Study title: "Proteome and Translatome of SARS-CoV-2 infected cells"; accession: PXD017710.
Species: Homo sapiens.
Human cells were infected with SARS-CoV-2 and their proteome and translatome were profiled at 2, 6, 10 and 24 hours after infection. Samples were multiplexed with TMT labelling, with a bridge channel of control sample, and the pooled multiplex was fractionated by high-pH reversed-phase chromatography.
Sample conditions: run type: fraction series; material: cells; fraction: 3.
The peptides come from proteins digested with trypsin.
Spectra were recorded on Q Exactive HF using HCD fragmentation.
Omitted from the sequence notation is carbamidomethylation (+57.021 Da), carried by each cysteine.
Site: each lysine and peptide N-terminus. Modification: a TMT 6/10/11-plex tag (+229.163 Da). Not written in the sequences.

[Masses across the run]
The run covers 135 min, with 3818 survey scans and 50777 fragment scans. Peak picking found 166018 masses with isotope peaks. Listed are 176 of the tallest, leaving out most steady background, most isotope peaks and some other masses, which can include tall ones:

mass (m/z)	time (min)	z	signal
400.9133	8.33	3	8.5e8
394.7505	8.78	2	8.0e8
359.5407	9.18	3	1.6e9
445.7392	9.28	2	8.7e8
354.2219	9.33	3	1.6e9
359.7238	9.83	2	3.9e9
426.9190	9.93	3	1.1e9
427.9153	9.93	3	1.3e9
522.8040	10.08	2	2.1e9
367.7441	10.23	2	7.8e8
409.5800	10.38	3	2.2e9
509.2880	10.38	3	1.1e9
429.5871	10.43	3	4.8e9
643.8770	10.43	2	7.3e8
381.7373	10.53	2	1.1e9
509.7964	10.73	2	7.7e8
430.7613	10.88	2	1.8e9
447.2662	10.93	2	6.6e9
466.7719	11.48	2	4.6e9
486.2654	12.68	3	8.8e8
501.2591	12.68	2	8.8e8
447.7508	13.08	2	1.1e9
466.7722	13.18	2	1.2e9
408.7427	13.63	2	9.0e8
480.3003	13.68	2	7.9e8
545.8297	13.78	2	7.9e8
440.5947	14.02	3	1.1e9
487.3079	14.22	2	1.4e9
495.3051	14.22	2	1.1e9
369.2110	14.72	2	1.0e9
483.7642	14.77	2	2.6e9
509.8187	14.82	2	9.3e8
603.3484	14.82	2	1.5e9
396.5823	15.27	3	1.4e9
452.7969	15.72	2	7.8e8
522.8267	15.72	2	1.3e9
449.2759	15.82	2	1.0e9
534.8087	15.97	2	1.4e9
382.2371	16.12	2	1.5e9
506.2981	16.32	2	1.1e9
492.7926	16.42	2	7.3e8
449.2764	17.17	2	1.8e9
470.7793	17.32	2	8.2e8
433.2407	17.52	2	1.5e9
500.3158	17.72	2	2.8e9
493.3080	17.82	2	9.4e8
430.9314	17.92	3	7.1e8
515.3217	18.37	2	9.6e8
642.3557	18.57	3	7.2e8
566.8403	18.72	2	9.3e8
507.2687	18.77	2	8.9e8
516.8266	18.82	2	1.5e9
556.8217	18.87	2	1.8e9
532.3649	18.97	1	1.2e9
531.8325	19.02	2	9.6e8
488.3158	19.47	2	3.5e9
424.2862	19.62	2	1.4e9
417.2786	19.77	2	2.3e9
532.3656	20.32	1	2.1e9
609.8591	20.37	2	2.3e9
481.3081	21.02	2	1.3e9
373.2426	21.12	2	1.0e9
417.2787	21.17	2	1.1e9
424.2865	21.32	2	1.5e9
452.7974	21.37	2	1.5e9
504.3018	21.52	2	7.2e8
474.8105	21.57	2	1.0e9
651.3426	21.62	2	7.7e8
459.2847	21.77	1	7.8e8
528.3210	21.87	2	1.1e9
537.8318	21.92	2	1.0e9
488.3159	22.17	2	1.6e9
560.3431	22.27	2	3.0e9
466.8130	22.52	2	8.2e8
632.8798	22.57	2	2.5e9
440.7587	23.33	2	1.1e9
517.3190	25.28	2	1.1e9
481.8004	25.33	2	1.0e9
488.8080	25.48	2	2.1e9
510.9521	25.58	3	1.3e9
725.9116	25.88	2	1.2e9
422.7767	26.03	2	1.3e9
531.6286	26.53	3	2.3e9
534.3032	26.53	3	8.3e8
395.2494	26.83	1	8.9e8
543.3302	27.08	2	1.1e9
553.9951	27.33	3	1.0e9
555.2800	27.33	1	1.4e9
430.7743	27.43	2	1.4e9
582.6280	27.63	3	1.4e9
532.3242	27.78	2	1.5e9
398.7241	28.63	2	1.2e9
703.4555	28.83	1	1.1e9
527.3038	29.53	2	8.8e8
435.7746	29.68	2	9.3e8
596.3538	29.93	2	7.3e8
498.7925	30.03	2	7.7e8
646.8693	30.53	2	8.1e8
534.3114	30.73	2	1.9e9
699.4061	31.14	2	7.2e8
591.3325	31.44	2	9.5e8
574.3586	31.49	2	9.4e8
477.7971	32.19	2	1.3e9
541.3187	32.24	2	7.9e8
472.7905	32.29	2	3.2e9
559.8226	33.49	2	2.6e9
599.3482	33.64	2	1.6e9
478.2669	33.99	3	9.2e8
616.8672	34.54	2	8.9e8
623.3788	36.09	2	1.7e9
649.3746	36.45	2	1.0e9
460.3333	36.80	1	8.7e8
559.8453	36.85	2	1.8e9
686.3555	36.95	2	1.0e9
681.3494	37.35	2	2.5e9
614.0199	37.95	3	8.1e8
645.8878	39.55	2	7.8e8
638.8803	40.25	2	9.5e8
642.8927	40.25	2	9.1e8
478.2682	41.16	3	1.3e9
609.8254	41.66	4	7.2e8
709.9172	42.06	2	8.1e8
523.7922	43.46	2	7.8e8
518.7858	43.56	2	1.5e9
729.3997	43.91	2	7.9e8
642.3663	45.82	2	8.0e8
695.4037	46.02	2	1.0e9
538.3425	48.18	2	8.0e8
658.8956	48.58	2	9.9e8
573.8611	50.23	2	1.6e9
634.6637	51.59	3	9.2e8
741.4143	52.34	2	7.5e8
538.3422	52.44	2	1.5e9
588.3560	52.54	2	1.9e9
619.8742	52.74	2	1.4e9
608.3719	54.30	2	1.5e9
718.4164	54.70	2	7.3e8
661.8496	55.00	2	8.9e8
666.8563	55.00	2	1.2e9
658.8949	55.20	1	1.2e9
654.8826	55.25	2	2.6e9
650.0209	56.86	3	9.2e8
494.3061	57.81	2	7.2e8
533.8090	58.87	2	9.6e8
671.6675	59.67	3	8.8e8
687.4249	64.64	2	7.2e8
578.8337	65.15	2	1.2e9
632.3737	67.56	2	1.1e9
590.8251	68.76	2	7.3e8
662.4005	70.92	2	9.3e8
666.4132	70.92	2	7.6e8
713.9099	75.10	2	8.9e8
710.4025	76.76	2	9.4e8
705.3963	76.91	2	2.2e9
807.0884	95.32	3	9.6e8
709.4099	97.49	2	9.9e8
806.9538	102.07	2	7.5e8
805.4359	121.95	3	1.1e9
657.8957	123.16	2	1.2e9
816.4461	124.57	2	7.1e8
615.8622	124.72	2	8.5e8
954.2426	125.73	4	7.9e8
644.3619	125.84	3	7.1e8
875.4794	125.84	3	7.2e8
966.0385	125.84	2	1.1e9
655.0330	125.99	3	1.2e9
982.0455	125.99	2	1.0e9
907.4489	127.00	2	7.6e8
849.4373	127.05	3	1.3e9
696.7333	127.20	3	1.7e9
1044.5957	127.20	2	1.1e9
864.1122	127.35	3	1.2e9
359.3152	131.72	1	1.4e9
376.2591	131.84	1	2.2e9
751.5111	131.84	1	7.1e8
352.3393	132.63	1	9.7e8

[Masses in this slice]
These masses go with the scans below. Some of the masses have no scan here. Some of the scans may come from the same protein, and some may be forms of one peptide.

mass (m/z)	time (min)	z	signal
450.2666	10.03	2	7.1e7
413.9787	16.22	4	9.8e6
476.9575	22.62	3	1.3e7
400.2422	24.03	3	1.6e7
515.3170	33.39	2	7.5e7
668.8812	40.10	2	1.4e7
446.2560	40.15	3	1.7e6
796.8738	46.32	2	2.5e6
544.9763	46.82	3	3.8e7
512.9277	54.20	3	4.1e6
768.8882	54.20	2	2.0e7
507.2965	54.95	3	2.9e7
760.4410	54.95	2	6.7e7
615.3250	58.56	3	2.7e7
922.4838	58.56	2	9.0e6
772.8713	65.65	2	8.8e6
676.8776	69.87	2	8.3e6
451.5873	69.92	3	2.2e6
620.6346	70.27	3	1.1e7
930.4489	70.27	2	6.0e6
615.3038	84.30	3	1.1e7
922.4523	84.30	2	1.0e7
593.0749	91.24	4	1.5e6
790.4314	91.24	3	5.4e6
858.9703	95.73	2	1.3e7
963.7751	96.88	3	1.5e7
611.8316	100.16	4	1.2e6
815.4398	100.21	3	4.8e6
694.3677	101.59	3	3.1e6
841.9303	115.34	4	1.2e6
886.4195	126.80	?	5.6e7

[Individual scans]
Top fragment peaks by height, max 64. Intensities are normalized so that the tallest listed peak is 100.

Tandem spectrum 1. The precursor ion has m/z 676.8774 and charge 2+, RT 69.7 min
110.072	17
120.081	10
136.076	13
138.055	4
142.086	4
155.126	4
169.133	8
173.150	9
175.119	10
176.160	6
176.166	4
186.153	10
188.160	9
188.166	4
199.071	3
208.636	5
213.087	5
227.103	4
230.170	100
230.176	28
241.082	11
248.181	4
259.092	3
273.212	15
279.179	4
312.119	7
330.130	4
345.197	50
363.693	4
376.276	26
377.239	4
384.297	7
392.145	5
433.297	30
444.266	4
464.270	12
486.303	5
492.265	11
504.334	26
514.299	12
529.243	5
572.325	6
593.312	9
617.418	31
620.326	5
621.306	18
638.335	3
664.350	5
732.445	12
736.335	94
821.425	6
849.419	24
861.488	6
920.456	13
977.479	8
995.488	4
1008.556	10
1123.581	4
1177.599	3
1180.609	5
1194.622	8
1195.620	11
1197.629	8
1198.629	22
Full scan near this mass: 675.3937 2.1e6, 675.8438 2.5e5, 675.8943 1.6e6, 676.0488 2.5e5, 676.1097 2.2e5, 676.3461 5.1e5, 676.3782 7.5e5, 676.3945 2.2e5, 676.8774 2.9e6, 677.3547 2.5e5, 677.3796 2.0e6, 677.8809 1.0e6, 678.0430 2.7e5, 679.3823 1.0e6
Candidates:
- DFEDLAGK: 0.99
Interpreted peaks: imm. F at 120.081, whole tag at 230.170, b1 at 345.197, y1 at 376.276, internal-FED at 392.145, y2 at 433.297, a2 at 464.270, b2 at 492.265, y3 at 504.334, a3 at 593.312, y4 at 617.418, b3 at 621.306, y5 at 732.445, b4 at 736.335, a5 at 821.425, b5 at 849.419, y6 at 861.488, b6 at 920.456, b7 at 977.479, y7 at 1008.556

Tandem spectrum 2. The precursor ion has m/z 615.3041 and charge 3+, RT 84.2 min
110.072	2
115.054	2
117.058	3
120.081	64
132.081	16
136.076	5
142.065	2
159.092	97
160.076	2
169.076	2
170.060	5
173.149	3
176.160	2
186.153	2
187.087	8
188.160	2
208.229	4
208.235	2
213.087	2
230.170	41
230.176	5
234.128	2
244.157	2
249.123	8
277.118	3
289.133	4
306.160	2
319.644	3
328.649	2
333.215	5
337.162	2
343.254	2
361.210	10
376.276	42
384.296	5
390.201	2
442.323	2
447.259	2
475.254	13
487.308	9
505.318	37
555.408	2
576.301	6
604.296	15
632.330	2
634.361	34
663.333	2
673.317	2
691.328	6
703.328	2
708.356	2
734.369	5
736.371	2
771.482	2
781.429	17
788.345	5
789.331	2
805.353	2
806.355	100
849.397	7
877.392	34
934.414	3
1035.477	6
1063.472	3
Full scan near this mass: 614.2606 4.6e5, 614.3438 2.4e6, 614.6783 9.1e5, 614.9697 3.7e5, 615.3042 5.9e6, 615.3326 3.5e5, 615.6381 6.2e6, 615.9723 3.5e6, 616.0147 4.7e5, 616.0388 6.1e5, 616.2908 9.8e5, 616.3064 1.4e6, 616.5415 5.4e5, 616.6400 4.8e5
Candidates:
- MNESDAWFEEK: 0.99
Interpreted peaks: imm. F at 120.081, imm. W at 159.092, whole tag at 230.170, y2-18^2 at 244.157, internal-FE-28 at 249.123, internal-FE at 277.118, a1 at 333.215, b1 at 361.210, y1 at 376.276, a2 at 447.259, b2 at 475.254, y2-18 at 487.308, y2 at 505.318, a3 at 576.301, b3 at 604.296, y3 at 634.361, a4 at 663.333, b4-18 at 673.317, b4 at 691.328, y4 at 781.429, b5-18 at 788.345, b5-17 at 789.331, b5 at 806.355, a6 at 849.397, b6 at 877.392, a7 at 1035.477, b7 at 1063.472

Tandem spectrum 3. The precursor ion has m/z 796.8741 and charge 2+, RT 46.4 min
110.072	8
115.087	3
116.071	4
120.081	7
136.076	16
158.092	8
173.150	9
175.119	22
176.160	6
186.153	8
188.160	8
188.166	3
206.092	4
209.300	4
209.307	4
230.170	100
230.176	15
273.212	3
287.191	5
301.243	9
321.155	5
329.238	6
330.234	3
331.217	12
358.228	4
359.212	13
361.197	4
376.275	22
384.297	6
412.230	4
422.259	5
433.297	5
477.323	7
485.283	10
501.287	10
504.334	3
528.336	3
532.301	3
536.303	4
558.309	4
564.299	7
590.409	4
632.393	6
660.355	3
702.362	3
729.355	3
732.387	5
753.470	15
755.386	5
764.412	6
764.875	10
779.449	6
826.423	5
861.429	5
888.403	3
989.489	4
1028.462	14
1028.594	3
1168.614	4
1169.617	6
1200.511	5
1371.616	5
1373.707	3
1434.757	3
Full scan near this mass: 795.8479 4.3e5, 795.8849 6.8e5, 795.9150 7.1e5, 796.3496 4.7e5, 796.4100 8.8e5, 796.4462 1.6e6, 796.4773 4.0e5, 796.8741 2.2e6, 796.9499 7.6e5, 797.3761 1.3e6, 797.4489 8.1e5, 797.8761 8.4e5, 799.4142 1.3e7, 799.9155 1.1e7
Candidates:
- VGDGM[Oxidation]NAYMAYR: 0.85
Interpreted peaks: imm. Y at 136.076, y1-17 at 158.092, y1 at 175.119, whole tag at 230.170, a1 at 301.243, y2-17 at 321.155, b1 at 329.238, b3 at 501.287, b4 at 558.309, b6-64 at 755.386, p-64^2 at 764.875, b7-64 at 826.423, y7 at 888.403, b8-64 at 989.489, y9-64 at 1028.462, y11-64 at 1200.511

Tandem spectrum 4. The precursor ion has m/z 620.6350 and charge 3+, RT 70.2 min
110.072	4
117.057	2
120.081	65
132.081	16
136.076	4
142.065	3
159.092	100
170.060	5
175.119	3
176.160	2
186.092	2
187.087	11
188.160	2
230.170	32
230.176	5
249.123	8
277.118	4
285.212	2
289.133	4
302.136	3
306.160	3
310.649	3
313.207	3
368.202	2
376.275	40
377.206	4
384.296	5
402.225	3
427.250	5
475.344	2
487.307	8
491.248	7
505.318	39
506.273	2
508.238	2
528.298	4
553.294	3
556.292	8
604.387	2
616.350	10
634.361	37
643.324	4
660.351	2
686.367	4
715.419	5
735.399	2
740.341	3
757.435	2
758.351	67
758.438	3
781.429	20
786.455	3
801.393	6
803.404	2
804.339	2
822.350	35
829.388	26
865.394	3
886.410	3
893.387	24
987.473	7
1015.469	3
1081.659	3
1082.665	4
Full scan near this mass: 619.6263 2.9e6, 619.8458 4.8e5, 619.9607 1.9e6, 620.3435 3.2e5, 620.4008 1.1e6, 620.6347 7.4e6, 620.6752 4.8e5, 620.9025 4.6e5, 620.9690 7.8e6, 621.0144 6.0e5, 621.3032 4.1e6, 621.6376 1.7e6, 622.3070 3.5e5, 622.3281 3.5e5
Against scan 2, this peptide measures about 15.99 Da heavier. Recurring here: scan 2's y1, y2, y3 and y4. Moved by the same mass: scan 2's b1 to 377.206, b2 to 491.248, b5 to 822.350, b6 to 893.387.
Candidates:
- M[Oxidation]NESDAWFEEK: 0.99
Interpreted peaks: imm. F at 120.081, imm. W at 159.092, whole tag at 230.170, internal-FE-28 at 249.123, internal-FE at 277.118, y1 at 376.275, b1 at 377.206, b2-64 at 427.250, y2-18 at 487.307, b2 at 491.248, y2 at 505.318, b3-64 at 556.292, y3-18 at 616.350, y3 at 634.361, b4-64 at 643.324, b5-64 at 758.351, y4 at 781.429, b5-18 at 804.339, b5 at 822.350, b6-64 at 829.388, a6 at 865.394, b6 at 893.387, b7-64 at 1015.469

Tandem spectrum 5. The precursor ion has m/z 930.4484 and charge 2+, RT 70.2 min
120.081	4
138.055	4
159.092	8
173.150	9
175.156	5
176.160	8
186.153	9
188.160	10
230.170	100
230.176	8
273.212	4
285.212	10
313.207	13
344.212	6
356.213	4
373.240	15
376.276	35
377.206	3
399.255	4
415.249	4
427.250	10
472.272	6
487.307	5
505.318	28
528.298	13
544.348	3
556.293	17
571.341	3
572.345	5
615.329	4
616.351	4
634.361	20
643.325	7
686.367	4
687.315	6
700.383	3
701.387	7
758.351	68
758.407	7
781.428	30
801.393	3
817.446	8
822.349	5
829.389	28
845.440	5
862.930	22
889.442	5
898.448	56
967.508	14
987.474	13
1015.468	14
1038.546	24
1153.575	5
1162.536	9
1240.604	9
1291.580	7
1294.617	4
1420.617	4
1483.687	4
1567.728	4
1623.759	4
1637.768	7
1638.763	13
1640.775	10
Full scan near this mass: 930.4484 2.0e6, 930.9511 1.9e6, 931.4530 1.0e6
The same neutral mass as scan 4, in a different charge state and at about the same time. The peaks in common include scan 4's b1, b5, y1, y2, y3 and y4.
Candidates:
- M[Oxidation]NESDAWFEEK: 0.99
Interpreted peaks: imm. F at 120.081, imm. W at 159.092, whole tag at 230.170, y1 at 376.276, b1 at 377.206, b2-64 at 427.250, y2-18 at 487.307, y2 at 505.318, b3-64 at 556.293, y3-18 at 616.351, y3 at 634.361, b4-64 at 643.325, b5-64 at 758.351, y4 at 781.428, b5 at 822.349, b6-64 at 829.389, p-64^2 at 898.448, y5 at 967.508, b7-64 at 1015.468, y6 at 1038.546, y7 at 1153.575, b8-64 at 1162.536, y8 at 1240.604, b9-64 at 1291.580, b10-64 at 1420.617, y10 at 1483.687

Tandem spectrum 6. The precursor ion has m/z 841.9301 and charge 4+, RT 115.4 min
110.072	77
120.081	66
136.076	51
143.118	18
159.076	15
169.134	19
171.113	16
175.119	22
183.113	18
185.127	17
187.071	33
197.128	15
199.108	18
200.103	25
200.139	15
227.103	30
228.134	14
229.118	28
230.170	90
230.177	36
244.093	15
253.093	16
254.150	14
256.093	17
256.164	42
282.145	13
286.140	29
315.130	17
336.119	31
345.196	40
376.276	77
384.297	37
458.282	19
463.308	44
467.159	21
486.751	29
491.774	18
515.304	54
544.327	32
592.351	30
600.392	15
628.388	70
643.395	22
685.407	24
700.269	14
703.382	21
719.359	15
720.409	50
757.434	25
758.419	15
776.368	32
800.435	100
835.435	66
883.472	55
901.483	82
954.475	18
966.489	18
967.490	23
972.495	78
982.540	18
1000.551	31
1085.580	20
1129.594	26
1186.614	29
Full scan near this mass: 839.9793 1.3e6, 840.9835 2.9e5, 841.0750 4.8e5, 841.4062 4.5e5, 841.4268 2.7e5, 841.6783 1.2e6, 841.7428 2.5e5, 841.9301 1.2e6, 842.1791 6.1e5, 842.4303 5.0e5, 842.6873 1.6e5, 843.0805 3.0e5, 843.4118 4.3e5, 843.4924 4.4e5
Candidates:
- DLGLGDTVEGLDAQVVN[Deamidated]GYMIHDQESK isolated at M+2: 0.90
Interpreted peaks: imm. H at 110.072, imm. Y at 136.076, internal-LG-28 at 143.118, internal-EG-28 at 159.076, internal-LG at 171.113, internal-EG at 187.071, internal-AQ at 200.103, internal-QV-28 at 200.139, internal-QV at 228.134, internal-VE at 229.118, whole tag at 230.170, internal-DQ at 244.093, internal-HD at 253.093, internal-LGD at 286.140, internal-DAQ at 315.130, internal-N[Deamidated]GY at 336.119, b1 at 345.196, y1 at 376.276, b2 at 458.282, y2 at 463.308, internal-N[Deamidated]GYM at 467.159, y6^2 at 486.751, b3 at 515.304, y3 at 592.351, a4 at 600.392, b4 at 628.388, b5 at 685.407, y4-17 at 703.382, y4 at 720.409, y11^2 at 776.368, b6 at 800.435, y5 at 835.435, b7-18 at 883.472, b7 at 901.483, y6 at 972.495, b8-18 at 982.540, b8 at 1000.551, y7 at 1085.580, b9 at 1129.594, b10 at 1186.614

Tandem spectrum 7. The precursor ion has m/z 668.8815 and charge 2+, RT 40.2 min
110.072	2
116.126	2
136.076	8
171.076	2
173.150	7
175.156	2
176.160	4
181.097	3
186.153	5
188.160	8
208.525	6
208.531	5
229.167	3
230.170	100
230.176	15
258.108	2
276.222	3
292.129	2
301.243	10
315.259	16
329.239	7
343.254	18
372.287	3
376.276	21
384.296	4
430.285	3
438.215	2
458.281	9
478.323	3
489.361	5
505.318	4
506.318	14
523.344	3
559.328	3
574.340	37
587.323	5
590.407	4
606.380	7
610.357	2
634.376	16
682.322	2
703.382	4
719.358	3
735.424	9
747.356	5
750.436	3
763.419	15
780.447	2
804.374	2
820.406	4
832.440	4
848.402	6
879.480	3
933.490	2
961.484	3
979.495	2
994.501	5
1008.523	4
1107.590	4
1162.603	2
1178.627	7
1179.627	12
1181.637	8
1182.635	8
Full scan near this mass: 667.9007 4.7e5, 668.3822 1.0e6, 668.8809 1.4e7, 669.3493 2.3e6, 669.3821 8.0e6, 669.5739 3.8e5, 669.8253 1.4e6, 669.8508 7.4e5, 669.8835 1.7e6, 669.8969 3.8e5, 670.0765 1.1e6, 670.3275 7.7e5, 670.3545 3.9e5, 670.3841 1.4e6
Candidates:
- VEECTLK: 0.99
Interpreted peaks: whole tag at 230.170, a1 at 301.243, b1 at 329.239, y1 at 376.276, a2 at 430.285, b2 at 458.281, y2 at 489.361, a3 at 559.328, b3 at 587.323, y3 at 590.407, a4 at 719.358, b4 at 747.356, y4 at 750.436, a5 at 820.406, b5 at 848.402, y5 at 879.480, a6 at 933.490, b6 at 961.484, y6 at 1008.523

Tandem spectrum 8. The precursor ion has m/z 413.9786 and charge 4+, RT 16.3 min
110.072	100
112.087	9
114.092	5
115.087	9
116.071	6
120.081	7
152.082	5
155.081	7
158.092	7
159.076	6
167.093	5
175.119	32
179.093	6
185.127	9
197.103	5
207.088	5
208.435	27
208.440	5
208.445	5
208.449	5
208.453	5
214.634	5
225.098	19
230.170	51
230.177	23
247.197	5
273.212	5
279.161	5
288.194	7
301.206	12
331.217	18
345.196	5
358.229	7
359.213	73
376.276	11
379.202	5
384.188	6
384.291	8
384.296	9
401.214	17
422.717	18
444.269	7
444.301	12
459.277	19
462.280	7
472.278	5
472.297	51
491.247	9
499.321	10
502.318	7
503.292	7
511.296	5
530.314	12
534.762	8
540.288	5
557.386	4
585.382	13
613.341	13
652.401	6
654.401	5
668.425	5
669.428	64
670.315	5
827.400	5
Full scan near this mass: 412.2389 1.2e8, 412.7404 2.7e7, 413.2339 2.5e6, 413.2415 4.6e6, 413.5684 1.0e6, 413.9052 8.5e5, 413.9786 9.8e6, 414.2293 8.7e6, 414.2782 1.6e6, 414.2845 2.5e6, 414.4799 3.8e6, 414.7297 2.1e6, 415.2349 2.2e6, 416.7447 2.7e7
Candidates:
- ELLSHSAERPER: 0.99
Interpreted peaks: imm. H at 110.072, imm. R-17 at 112.087, y1-17 at 158.092, internal-SA at 159.076, y1 at 175.119, internal-SH-28 at 197.103, internal-SH-18 at 207.088, internal-SH at 225.098, whole tag at 230.170, y4^2 at 279.161, a1 at 331.217, b1 at 359.213, y6^2 at 379.202, y3-17 at 384.188, y3 at 401.214, y7^2 at 422.717, a2 at 444.301, b2 at 472.297, y8^2 at 491.247, y9^2 at 534.762, y4-17 at 540.288, a3 at 557.386, b3 at 585.382, b4-18 at 654.401, y7-17 at 827.400

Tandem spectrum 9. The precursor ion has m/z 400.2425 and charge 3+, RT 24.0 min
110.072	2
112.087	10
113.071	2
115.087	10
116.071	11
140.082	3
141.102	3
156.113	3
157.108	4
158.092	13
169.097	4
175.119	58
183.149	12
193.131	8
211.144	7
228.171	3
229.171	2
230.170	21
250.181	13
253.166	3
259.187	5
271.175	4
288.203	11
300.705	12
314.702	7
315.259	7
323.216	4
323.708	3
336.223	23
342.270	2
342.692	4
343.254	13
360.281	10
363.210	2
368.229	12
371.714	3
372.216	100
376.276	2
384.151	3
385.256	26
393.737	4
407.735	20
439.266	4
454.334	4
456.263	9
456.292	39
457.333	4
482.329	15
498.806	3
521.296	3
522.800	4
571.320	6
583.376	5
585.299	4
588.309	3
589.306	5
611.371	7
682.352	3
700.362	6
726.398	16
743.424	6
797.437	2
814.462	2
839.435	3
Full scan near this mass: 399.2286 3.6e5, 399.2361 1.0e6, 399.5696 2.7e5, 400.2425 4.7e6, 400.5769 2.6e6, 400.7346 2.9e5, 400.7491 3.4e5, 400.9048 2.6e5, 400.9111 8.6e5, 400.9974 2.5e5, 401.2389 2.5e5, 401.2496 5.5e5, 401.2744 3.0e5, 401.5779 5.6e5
Candidates:
- LREDAPLR: 0.99
Interpreted peaks: imm. R-17 at 112.087, internal-AP-28 at 141.102, y1-18 at 157.108, y1-17 at 158.092, internal-AP at 169.097, y1 at 175.119, internal-PL-28 at 183.149, y3^2 at 193.131, internal-PL at 211.144, whole tag at 230.170, b2^2 at 250.181, y2-17 at 271.175, y2 at 288.203, b3^2 at 314.702, a1 at 315.259, b1 at 343.254, b4-18^2 at 363.210, y3-17 at 368.229, b4^2 at 372.216, y3 at 385.256, b5^2 at 407.735, y4-17 at 439.266, b6^2 at 456.263, y4 at 456.292, b2-17 at 482.329, y5 at 571.320, b3-17 at 611.371, y6-18 at 682.352, y6 at 700.362, b4-17 at 726.398, b4 at 743.424, b5-17 at 797.437, b5 at 814.462, y7-17 at 839.435

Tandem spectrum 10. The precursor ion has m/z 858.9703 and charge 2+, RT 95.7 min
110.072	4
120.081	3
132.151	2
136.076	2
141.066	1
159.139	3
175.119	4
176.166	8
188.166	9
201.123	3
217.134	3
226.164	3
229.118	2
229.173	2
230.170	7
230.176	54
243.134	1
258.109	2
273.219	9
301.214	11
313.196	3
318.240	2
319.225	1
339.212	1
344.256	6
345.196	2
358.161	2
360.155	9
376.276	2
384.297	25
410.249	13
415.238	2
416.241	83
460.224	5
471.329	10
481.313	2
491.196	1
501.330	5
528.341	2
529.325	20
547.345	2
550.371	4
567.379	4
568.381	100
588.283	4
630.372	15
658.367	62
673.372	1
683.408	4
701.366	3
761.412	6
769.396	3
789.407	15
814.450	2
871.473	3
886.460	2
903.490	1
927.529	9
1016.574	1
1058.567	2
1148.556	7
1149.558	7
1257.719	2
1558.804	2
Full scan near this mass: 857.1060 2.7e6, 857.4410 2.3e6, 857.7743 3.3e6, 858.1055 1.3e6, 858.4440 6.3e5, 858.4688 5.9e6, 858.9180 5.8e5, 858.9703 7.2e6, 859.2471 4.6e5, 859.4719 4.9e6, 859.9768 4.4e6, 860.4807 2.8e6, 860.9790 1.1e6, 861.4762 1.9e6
Candidates:
- DDQILGLTSQLER: 0.90
Interpreted peaks: y1 at 175.119, whole tag at 230.170, b1 at 345.196, b2 at 460.224, b3 at 588.283, a4 at 673.372, b4 at 701.366, b5 at 814.450, b6 at 871.473, y8-17 at 886.460, y8 at 903.490, y9 at 1016.574, y11 at 1257.719

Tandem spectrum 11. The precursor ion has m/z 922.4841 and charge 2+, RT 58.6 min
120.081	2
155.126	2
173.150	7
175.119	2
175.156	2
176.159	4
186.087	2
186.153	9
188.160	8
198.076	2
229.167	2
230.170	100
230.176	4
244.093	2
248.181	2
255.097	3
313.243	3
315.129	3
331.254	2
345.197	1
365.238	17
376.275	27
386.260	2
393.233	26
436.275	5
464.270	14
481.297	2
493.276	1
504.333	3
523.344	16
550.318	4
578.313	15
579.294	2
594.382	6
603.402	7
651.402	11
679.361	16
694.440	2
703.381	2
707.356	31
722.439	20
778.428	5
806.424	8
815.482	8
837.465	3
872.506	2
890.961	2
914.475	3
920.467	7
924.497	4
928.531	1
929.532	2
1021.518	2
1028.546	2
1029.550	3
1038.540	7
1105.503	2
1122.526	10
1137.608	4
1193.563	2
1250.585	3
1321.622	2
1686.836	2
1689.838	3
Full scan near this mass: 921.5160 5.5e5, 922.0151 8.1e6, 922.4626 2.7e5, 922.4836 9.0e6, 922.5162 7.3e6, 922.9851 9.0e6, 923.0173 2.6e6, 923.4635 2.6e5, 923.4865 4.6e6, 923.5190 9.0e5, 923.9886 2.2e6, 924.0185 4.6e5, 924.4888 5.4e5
Candidates:
- YANEVNSDAGAFK: 0.99
Interpreted peaks: imm. F at 120.081, internal-AN at 186.087, whole tag at 230.170, internal-NE at 244.093, internal-ANE at 315.129, a1 at 365.238, y1 at 376.275, b1 at 393.233, a2 at 436.275, b2 at 464.270, y2 at 523.344, a3 at 550.318, b3 at 578.313, y3 at 594.382, y4 at 651.402, a4 at 679.361, b4 at 707.356, y5 at 722.439, a5 at 778.428, b5 at 806.424, y6 at 837.465, b6 at 920.467, y7 at 924.497, y8-17 at 1021.518, y8 at 1038.540, b8-17 at 1105.503, b8 at 1122.526, y9 at 1137.608, b9 at 1193.563, b10 at 1250.585, b11 at 1321.622

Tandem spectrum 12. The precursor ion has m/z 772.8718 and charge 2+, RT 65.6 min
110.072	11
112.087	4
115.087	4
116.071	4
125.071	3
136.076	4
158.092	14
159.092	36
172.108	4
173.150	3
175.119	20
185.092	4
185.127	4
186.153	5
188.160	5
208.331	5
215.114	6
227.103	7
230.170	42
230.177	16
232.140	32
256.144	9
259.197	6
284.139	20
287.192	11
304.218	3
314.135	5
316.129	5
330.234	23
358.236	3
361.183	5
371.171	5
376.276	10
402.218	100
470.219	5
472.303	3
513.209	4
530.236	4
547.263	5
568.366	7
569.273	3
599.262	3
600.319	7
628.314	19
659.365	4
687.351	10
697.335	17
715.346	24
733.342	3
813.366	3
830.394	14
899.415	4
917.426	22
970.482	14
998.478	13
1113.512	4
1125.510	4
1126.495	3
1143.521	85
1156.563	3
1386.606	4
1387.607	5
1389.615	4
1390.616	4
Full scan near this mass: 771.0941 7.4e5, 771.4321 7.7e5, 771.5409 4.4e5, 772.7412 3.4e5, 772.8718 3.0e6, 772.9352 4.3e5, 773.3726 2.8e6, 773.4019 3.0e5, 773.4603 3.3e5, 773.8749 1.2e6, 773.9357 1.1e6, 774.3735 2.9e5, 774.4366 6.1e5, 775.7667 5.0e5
Candidates:
- GDPESPWWEGR: 0.99
Interpreted peaks: imm. R-17 at 112.087, y1-17 at 158.092, imm. W at 159.092, y1 at 175.119, internal-SP at 185.092, y2-17 at 215.114, internal-PE at 227.103, whole tag at 230.170, y2 at 232.140, internal-PW-28 at 256.144, a1 at 259.197, internal-PW at 284.139, b1 at 287.192, internal-PES at 314.135, internal-WE at 316.129, y3 at 361.183, internal-SPW at 371.171, b2 at 402.218, internal-PWW at 470.219, y4-17 at 530.236, y4 at 547.263, internal-PWWE at 599.262, a4 at 600.319, b4 at 628.314, a5 at 687.351, b5-18 at 697.335, b5 at 715.346, y5 at 733.342, y6-17 at 813.366, y6 at 830.394, y7-18 at 899.415, y7 at 917.426, a7 at 970.482, b7 at 998.478, y9-18 at 1125.510, y9-17 at 1126.495, y9 at 1143.521

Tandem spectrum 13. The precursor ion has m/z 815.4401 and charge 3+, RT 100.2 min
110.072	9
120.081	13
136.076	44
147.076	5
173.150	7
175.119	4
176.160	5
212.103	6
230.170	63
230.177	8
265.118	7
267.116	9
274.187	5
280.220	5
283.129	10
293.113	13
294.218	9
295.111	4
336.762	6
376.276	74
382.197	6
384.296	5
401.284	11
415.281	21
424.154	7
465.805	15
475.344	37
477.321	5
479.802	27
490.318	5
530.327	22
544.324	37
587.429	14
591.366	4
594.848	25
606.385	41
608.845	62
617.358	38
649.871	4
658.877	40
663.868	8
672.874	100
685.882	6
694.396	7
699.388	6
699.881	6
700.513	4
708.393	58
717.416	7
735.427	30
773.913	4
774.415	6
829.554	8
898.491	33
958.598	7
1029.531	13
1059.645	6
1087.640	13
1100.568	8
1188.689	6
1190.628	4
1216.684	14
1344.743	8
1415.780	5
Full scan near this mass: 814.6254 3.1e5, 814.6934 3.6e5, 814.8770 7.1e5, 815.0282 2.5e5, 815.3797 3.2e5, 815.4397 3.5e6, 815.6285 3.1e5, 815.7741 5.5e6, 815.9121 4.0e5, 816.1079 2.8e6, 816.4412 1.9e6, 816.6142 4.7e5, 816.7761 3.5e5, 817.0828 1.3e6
Candidates:
- KLEEEEQAMYEMVK: 0.99
Interpreted peaks: imm. Y at 136.076, whole tag at 230.170, internal-YE-28 at 265.118, internal-MY-28 at 267.116, internal-YE at 293.113, b1^2 at 294.218, internal-MY at 295.111, y1 at 376.276, b3^2 at 415.281, internal-MYE at 424.154, y2 at 475.344, b4^2 at 479.802, b5^2 at 544.324, b1 at 587.429, y3 at 606.385, b6^2 at 608.845, b7-18^2 at 663.868, b7^2 at 672.874, b8-18^2 at 699.388, b8-17^2 at 699.881, b2 at 700.513, b8^2 at 708.393, y4-18 at 717.416, y4 at 735.427, b9^2 at 773.913, b9^2 iso1 at 774.415, b3 at 829.554, y5 at 898.491, b4 at 958.598, y6 at 1029.531, a5 at 1059.645, b5 at 1087.640, y7 at 1100.568, a6 at 1188.689, b6 at 1216.684, b7 at 1344.743, b8 at 1415.780

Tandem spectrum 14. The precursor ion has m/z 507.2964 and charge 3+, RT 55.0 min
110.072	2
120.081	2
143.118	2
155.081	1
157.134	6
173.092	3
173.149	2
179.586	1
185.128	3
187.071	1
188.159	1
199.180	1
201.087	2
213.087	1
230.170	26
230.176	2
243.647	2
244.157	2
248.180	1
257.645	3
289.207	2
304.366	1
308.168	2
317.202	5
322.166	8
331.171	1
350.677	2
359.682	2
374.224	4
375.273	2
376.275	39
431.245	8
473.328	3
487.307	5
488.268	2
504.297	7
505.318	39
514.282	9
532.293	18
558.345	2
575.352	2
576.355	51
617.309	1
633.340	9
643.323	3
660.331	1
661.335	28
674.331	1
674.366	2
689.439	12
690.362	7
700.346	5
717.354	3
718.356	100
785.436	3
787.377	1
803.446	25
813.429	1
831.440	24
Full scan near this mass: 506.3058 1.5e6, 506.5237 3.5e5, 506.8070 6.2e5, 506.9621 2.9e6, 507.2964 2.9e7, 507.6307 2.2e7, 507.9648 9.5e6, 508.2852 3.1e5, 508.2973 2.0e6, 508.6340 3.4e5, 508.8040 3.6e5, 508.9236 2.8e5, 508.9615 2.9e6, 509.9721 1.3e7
Candidates:
- SGGTEGLLAEK: 0.99
Interpreted peaks: internal-LA-28 at 157.134, internal-AE-28 at 173.092, internal-LA at 185.128, internal-EG at 187.071, internal-AE at 201.087, whole tag at 230.170, y2-18^2 at 244.157, a1 at 289.207, b1 at 317.202, b2 at 374.224, y1 at 376.275, b3 at 431.245, y2-18 at 487.307, a4 at 504.297, y2 at 505.318, b4-18 at 514.282, b4 at 532.293, y3-18 at 558.345, y3 at 576.355, a5 at 633.340, b5-18 at 643.323, b5 at 661.335, y4 at 689.439, a6 at 690.362, b6-18 at 700.346, b6 at 718.356, a7 at 803.446, b7-18 at 813.429, b7 at 831.440

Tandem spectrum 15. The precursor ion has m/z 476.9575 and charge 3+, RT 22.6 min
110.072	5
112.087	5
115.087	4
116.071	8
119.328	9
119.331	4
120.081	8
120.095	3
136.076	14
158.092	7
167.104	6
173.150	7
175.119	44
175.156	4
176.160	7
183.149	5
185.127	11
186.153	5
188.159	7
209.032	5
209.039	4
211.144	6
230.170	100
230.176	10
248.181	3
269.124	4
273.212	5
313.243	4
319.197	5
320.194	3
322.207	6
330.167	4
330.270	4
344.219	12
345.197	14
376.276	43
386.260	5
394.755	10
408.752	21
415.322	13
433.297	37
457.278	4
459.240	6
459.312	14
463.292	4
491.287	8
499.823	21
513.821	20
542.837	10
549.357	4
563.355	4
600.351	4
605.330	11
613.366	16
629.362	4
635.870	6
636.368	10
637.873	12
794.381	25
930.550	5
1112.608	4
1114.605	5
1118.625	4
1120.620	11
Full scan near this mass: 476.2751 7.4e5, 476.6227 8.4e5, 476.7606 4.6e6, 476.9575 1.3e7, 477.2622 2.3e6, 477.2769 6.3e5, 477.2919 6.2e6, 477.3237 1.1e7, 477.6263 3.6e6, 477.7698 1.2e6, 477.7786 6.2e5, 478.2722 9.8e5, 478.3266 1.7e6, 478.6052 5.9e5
Candidates:
- DNKPLVER: 0.99
Interpreted peaks: imm. R-17 at 112.087, y1-17 at 158.092, y1 at 175.119, whole tag at 230.170, b1 at 345.197, b3^2 at 408.752, b4^2 at 457.278, b2 at 459.240, b5^2 at 513.821, y7^2 at 542.837, b6^2 at 563.355, y5 at 613.366

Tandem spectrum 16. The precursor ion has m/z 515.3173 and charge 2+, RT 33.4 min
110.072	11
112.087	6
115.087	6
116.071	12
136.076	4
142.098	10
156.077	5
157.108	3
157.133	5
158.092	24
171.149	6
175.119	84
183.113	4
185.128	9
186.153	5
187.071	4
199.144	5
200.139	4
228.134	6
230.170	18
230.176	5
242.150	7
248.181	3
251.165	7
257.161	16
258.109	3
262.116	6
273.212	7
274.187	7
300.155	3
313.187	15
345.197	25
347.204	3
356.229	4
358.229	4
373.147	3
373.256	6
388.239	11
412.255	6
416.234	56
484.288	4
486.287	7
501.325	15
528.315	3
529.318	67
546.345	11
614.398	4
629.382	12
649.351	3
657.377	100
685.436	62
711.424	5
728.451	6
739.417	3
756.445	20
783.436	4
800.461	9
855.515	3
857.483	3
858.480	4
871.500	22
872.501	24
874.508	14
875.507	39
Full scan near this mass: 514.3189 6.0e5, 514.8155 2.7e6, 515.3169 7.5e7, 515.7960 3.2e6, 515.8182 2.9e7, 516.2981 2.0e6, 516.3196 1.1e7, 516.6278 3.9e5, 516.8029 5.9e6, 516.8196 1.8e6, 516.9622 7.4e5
Candidates:
- DAIQVVR: 0.99
Interpreted peaks: imm. R-17 at 112.087, y1-18 at 157.108, internal-AI-28 at 157.133, y1-17 at 158.092, internal-VV-28 at 171.149, y1 at 175.119, internal-AI at 185.128, internal-VV at 199.144, internal-QV-28 at 200.139, internal-QV at 228.134, whole tag at 230.170, internal-IQ at 242.150, y2-17 at 257.161, y2 at 274.187, internal-AIQ at 313.187, b1 at 345.197, y3-17 at 356.229, y3 at 373.256, a2 at 388.239, internal-AIQV at 412.255, b2 at 416.234, y4-17 at 484.288, a3 at 501.325, b3 at 529.318, y5 at 614.398, a4 at 629.382, b4 at 657.377, y6 at 685.436, a5 at 728.451, b5-17 at 739.417, b5 at 756.445, b6 at 855.515

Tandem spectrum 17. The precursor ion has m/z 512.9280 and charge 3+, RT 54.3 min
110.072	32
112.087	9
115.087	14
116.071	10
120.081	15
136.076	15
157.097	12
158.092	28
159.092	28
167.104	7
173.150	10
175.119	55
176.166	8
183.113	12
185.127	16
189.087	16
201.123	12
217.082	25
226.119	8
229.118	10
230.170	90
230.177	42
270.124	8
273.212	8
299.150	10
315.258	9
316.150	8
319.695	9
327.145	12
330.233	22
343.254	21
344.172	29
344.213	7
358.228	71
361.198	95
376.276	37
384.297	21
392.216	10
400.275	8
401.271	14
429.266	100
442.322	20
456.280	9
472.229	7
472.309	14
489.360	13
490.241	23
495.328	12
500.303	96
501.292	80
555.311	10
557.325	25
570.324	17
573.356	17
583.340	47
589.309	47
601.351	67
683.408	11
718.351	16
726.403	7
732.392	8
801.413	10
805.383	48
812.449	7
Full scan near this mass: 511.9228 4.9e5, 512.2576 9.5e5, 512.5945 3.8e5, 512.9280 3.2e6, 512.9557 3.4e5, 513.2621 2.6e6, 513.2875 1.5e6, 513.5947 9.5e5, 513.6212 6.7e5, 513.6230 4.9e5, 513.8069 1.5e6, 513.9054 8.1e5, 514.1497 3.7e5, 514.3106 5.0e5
Candidates:
- QAATMSEVEWR: 0.99
Interpreted peaks: imm. R-17 at 112.087, y1-17 at 158.092, imm. W at 159.092, y1 at 175.119, internal-SE-28 at 189.087, internal-EV-28 at 201.123, internal-SE at 217.082, internal-EV at 229.118, whole tag at 230.170, internal-SEV at 316.150, a1 at 330.233, y2-17 at 344.172, b1 at 358.228, y2 at 361.198, a2 at 401.271, b2 at 429.266, y3-18 at 472.229, a3 at 472.309, y3 at 490.241, b3 at 500.303, a4 at 573.356, b4-18 at 583.340, y4 at 589.309, b4 at 601.351, y5 at 718.351, b5 at 732.392, b6-18 at 801.413, y6 at 805.383

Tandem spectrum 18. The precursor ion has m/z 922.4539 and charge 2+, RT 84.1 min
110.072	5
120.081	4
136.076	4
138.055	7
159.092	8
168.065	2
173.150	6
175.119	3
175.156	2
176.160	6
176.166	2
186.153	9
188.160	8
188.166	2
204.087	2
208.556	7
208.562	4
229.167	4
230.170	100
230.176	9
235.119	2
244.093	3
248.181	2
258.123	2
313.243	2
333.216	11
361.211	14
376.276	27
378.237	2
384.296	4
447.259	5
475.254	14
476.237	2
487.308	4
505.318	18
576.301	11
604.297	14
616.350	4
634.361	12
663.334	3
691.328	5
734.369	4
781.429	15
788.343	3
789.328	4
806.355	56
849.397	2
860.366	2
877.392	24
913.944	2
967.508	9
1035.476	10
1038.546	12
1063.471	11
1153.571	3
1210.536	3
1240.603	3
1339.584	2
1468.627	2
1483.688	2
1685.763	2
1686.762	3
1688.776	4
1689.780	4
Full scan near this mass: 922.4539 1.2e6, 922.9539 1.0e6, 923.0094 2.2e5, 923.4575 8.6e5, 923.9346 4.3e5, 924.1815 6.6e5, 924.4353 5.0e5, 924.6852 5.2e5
Same neutral mass as scan 2, in a different charge state and at about the same time. Recurring here: that scan's b4, b5, b6, b7, y1, y2, y3 and y4.
Candidates:
- MNESDAWFEEK: 0.99
Interpreted peaks: imm. F at 120.081, imm. W at 159.092, whole tag at 230.170, internal-NE at 244.093, internal-AW at 258.123, a1 at 333.216, b1 at 361.211, y1 at 376.276, a2 at 447.259, b2 at 475.254, y2-18 at 487.308, y2 at 505.318, a3 at 576.301, b3 at 604.297, y3-18 at 616.350, y3 at 634.361, a4 at 663.334, b4 at 691.328, y4 at 781.429, b5-18 at 788.343, b5-17 at 789.328, b5 at 806.355, a6 at 849.397, b6-17 at 860.366, b6 at 877.392, p-17^2 at 913.944, y5 at 967.508, a7 at 1035.476, y6 at 1038.546, b7 at 1063.471, y7 at 1153.571, b8 at 1210.536, y8 at 1240.603, b9 at 1339.584, b10 at 1468.627, y10 at 1483.688

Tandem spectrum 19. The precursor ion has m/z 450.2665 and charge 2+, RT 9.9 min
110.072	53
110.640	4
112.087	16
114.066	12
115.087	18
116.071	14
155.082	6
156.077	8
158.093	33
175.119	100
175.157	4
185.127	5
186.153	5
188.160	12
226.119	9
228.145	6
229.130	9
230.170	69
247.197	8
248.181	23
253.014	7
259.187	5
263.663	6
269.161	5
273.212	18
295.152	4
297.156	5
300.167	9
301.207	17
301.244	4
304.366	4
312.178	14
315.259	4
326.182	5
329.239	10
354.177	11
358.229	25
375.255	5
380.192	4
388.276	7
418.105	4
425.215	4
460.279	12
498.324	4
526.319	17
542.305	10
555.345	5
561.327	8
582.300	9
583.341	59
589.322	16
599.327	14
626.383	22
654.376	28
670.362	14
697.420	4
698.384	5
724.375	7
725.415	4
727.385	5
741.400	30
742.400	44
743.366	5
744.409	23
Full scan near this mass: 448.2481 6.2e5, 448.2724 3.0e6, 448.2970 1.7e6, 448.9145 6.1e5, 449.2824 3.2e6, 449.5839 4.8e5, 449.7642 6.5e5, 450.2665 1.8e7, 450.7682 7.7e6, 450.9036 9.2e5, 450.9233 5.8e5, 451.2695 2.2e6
Candidates:
- AGPAGAAR: 0.99
Interpreted peaks: imm. R-17 at 112.087, y1-17 at 158.093, y1 at 175.119, internal-GPA at 226.119, y2-18 at 228.145, y2-17 at 229.130, whole tag at 230.170, a1 at 273.212, internal-PAGA at 297.156, y7^2 at 300.167, b1 at 301.207, b2 at 358.229, a4 at 498.324, b4 at 526.319, y6 at 542.305, a5 at 555.345, y7-17 at 582.300, b5 at 583.341, y7 at 599.327, a6 at 626.383, b6 at 654.376, a7 at 697.420, b7 at 725.415

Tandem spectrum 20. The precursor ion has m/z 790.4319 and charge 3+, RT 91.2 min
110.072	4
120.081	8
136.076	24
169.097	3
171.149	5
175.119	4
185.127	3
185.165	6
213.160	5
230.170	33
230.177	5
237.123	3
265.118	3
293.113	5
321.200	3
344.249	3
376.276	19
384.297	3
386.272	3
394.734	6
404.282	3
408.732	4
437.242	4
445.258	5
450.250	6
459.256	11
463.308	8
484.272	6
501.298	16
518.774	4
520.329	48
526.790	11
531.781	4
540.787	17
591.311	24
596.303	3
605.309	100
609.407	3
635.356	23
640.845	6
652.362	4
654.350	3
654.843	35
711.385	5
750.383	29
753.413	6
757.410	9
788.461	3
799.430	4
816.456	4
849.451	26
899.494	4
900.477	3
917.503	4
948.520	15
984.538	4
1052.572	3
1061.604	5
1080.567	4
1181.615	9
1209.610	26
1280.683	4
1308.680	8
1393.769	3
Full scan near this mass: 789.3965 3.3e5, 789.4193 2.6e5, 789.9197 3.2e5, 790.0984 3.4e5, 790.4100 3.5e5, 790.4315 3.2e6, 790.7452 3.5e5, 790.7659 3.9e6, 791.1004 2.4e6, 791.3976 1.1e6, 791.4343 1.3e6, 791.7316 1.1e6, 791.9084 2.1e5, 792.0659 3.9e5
Candidates:
- RDPAFTYEVIVVDDGSK: 0.99
Interpreted peaks: imm. F at 120.081, imm. Y at 136.076, internal-PA at 169.097, internal-VI-28 at 185.165, internal-VI at 213.160, whole tag at 230.170, internal-TY-28 at 237.123, internal-TY at 265.118, internal-YE at 293.113, y1 at 376.276, b1 at 386.272, b5^2 at 408.732, b6-18^2 at 450.250, b6^2 at 459.256, y2 at 463.308, b2-17 at 484.272, b2 at 501.298, y3 at 520.329, b7-18^2 at 531.781, b7^2 at 540.787, y14^3 at 591.311, b8-18^2 at 596.303, b8^2 at 605.309, y4 at 635.356, b4-17 at 652.362, b9^2 at 654.843, b10^2 at 711.385, y5 at 750.383, a5 at 788.461, b5-17 at 799.430, b5 at 816.456, y6 at 849.451, b6-18 at 899.494, b6-17 at 900.477, b6 at 917.503, y7 at 948.520, a7 at 1052.572, y8 at 1061.604, b7 at 1080.567, a8 at 1181.615, b8 at 1209.610, a9 at 1280.683, b9 at 1308.680

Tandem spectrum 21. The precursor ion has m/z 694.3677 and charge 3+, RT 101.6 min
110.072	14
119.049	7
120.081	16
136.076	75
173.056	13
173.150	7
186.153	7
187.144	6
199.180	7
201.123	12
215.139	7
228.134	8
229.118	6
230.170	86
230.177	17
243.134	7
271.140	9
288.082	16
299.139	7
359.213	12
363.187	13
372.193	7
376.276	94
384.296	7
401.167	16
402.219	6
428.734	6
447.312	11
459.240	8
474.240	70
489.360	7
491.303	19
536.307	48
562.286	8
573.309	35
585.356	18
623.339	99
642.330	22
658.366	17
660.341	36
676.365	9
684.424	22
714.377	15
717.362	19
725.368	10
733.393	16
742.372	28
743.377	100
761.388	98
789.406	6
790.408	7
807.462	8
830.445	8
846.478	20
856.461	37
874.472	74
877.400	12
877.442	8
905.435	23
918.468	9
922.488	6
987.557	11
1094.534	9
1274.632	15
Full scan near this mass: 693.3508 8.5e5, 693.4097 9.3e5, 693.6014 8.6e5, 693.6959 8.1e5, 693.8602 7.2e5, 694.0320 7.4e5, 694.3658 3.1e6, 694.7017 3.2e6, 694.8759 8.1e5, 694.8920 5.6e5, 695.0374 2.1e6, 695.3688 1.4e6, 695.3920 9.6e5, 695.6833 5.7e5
Candidates:
- EDVSTLIGDDLASCK: 0.99
Interpreted peaks: internal-GD at 173.056, internal-TL-28 at 187.144, internal-DL-28 at 201.123, internal-TL at 215.139, internal-DL at 229.118, whole tag at 230.170, internal-GDD at 288.082, b1 at 359.213, y1 at 376.276, internal-IGDD at 401.167, b2 at 474.240, y2 at 536.307, b3 at 573.309, y3 at 623.339, b4-18 at 642.330, b4 at 660.341, y4-18 at 676.365, a5 at 733.393, b5-18 at 743.377, b5 at 761.388, y5 at 807.462, a6 at 846.478, b6-18 at 856.461, b6 at 874.472, y6 at 922.488, b7 at 987.557, y8 at 1094.534, b10 at 1274.632

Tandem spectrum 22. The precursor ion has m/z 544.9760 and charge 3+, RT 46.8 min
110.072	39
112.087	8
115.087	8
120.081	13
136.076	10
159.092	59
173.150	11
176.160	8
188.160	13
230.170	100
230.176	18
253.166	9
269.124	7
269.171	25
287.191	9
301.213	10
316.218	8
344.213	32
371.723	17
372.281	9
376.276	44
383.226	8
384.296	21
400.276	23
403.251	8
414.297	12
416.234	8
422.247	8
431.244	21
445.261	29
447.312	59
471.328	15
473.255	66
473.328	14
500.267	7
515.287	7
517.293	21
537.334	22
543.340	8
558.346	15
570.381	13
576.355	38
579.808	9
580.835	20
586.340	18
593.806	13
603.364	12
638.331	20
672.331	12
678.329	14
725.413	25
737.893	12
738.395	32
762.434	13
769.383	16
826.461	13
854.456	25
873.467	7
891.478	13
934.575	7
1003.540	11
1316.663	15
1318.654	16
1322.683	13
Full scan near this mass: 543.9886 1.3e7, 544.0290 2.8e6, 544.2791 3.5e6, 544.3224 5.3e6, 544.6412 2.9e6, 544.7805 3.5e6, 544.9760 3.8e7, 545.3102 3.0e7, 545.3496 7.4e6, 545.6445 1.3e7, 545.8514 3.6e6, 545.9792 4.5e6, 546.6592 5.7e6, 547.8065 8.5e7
Candidates:
- NEIREWEAK: 0.99
Interpreted peaks: imm. R-17 at 112.087, imm. W at 159.092, whole tag at 230.170, a1 at 316.218, b1 at 344.213, b4^2 at 371.723, y1 at 376.276, a2 at 445.261, y2 at 447.312, b2 at 473.255, y6-18^2 at 515.287, a3 at 558.346, y3 at 576.355, y7^2 at 580.835, b3 at 586.340, b7^2 at 593.806, b4-17 at 725.413, y4 at 762.434, b5-17 at 854.456, y5-18 at 873.467, y5 at 891.478

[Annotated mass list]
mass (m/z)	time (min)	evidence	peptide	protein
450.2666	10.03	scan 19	AGPAGAAR	LEMD2
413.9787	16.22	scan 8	ELLSHSAERPER	VAV2
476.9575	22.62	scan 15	DNKPLVER	SRP68
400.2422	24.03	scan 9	LREDAPLR	LEMD2
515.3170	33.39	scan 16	DAIQVVR	SRP68
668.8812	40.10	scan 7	VEECTLK	VAV2
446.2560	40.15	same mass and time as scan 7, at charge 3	VEECTLK	VAV2
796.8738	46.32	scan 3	VGDGM[Oxidation]NAYMAYR	SNX2
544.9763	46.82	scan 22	NEIREWEAK	SNX2
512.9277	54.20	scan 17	QAATMSEVEWR	SRP68
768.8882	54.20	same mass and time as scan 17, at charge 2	QAATMSEVEWR	SRP68
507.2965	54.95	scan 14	SGGTEGLLAEK	SRP68
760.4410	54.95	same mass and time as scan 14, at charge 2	SGGTEGLLAEK	SRP68
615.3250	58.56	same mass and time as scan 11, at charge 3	YANEVNSDAGAFK	SRP68
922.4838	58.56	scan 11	YANEVNSDAGAFK	SRP68
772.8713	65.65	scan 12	GDPESPWWEGR	VAV2
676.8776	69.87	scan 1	DFEDLAGK	THUMPD3
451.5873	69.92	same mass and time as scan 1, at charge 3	DFEDLAGK	THUMPD3
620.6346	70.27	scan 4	M[Oxidation]NESDAWFEEK	SNX2
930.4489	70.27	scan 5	M[Oxidation]NESDAWFEEK	SNX2
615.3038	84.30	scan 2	MNESDAWFEEK	SNX2
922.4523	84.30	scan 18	MNESDAWFEEK	SNX2
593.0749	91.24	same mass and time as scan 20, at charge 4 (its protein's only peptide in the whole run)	RDPAFTYEVIVVDDGSK	ALG5 (rests on one peptide)
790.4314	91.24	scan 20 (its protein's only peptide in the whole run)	RDPAFTYEVIVVDDGSK	ALG5 (rests on one peptide)
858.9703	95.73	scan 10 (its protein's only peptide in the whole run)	DDQILGLTSQLER	TBC1D2B (rests on one peptide)
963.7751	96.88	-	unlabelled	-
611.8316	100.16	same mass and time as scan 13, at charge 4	KLEEEEQAMYEMVK	LEMD2
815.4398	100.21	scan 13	KLEEEEQAMYEMVK	LEMD2
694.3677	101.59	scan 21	EDVSTLIGDDLASCK	THUMPD3
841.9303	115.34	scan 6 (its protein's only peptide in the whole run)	DLGLGDTVEGLDAQVVN[Deamidated]GYMIHDQESK isolated at M+2	SQLE (rests on one peptide)
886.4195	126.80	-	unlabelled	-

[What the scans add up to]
- Scans 1 and 21: 2 peptides of tRNA (guanine(6)-N(2))-methyltransferase THUMP3 (THUMPD3, Q9BV44). These scans cover residues 116-123 and 195-209 of its 507 residues.
- Scans 2, 3, 4, 5, 18 and 22: 3 peptides of Sorting nexin-2 (SNX2, O60749). These scans cover residues 152-163, 299-309 and 448-456 of its 519 residues.
- Scans 7, 8 and 12: 3 peptides of Guanine nucleotide exchange factor VAV2 (VAV2, P52735). These scans cover residues 311-317, 345-356 and 622-632 of its 878 residues.
- Scans 9, 13 and 19: 3 peptides of LEM domain-containing protein 2 (LEMD2, Q8NC56). These scans cover residues 68-75, 190-197 and 403-416 of its 503 residues.
- Scans 11, 14, 15, 16 and 17: 5 peptides of Signal recognition particle subunit SRP68 (SRP68, Q9UHB9). These scans cover residues 267-277, 289-299, 346-352, 492-504 and 550-557 of its 627 residues.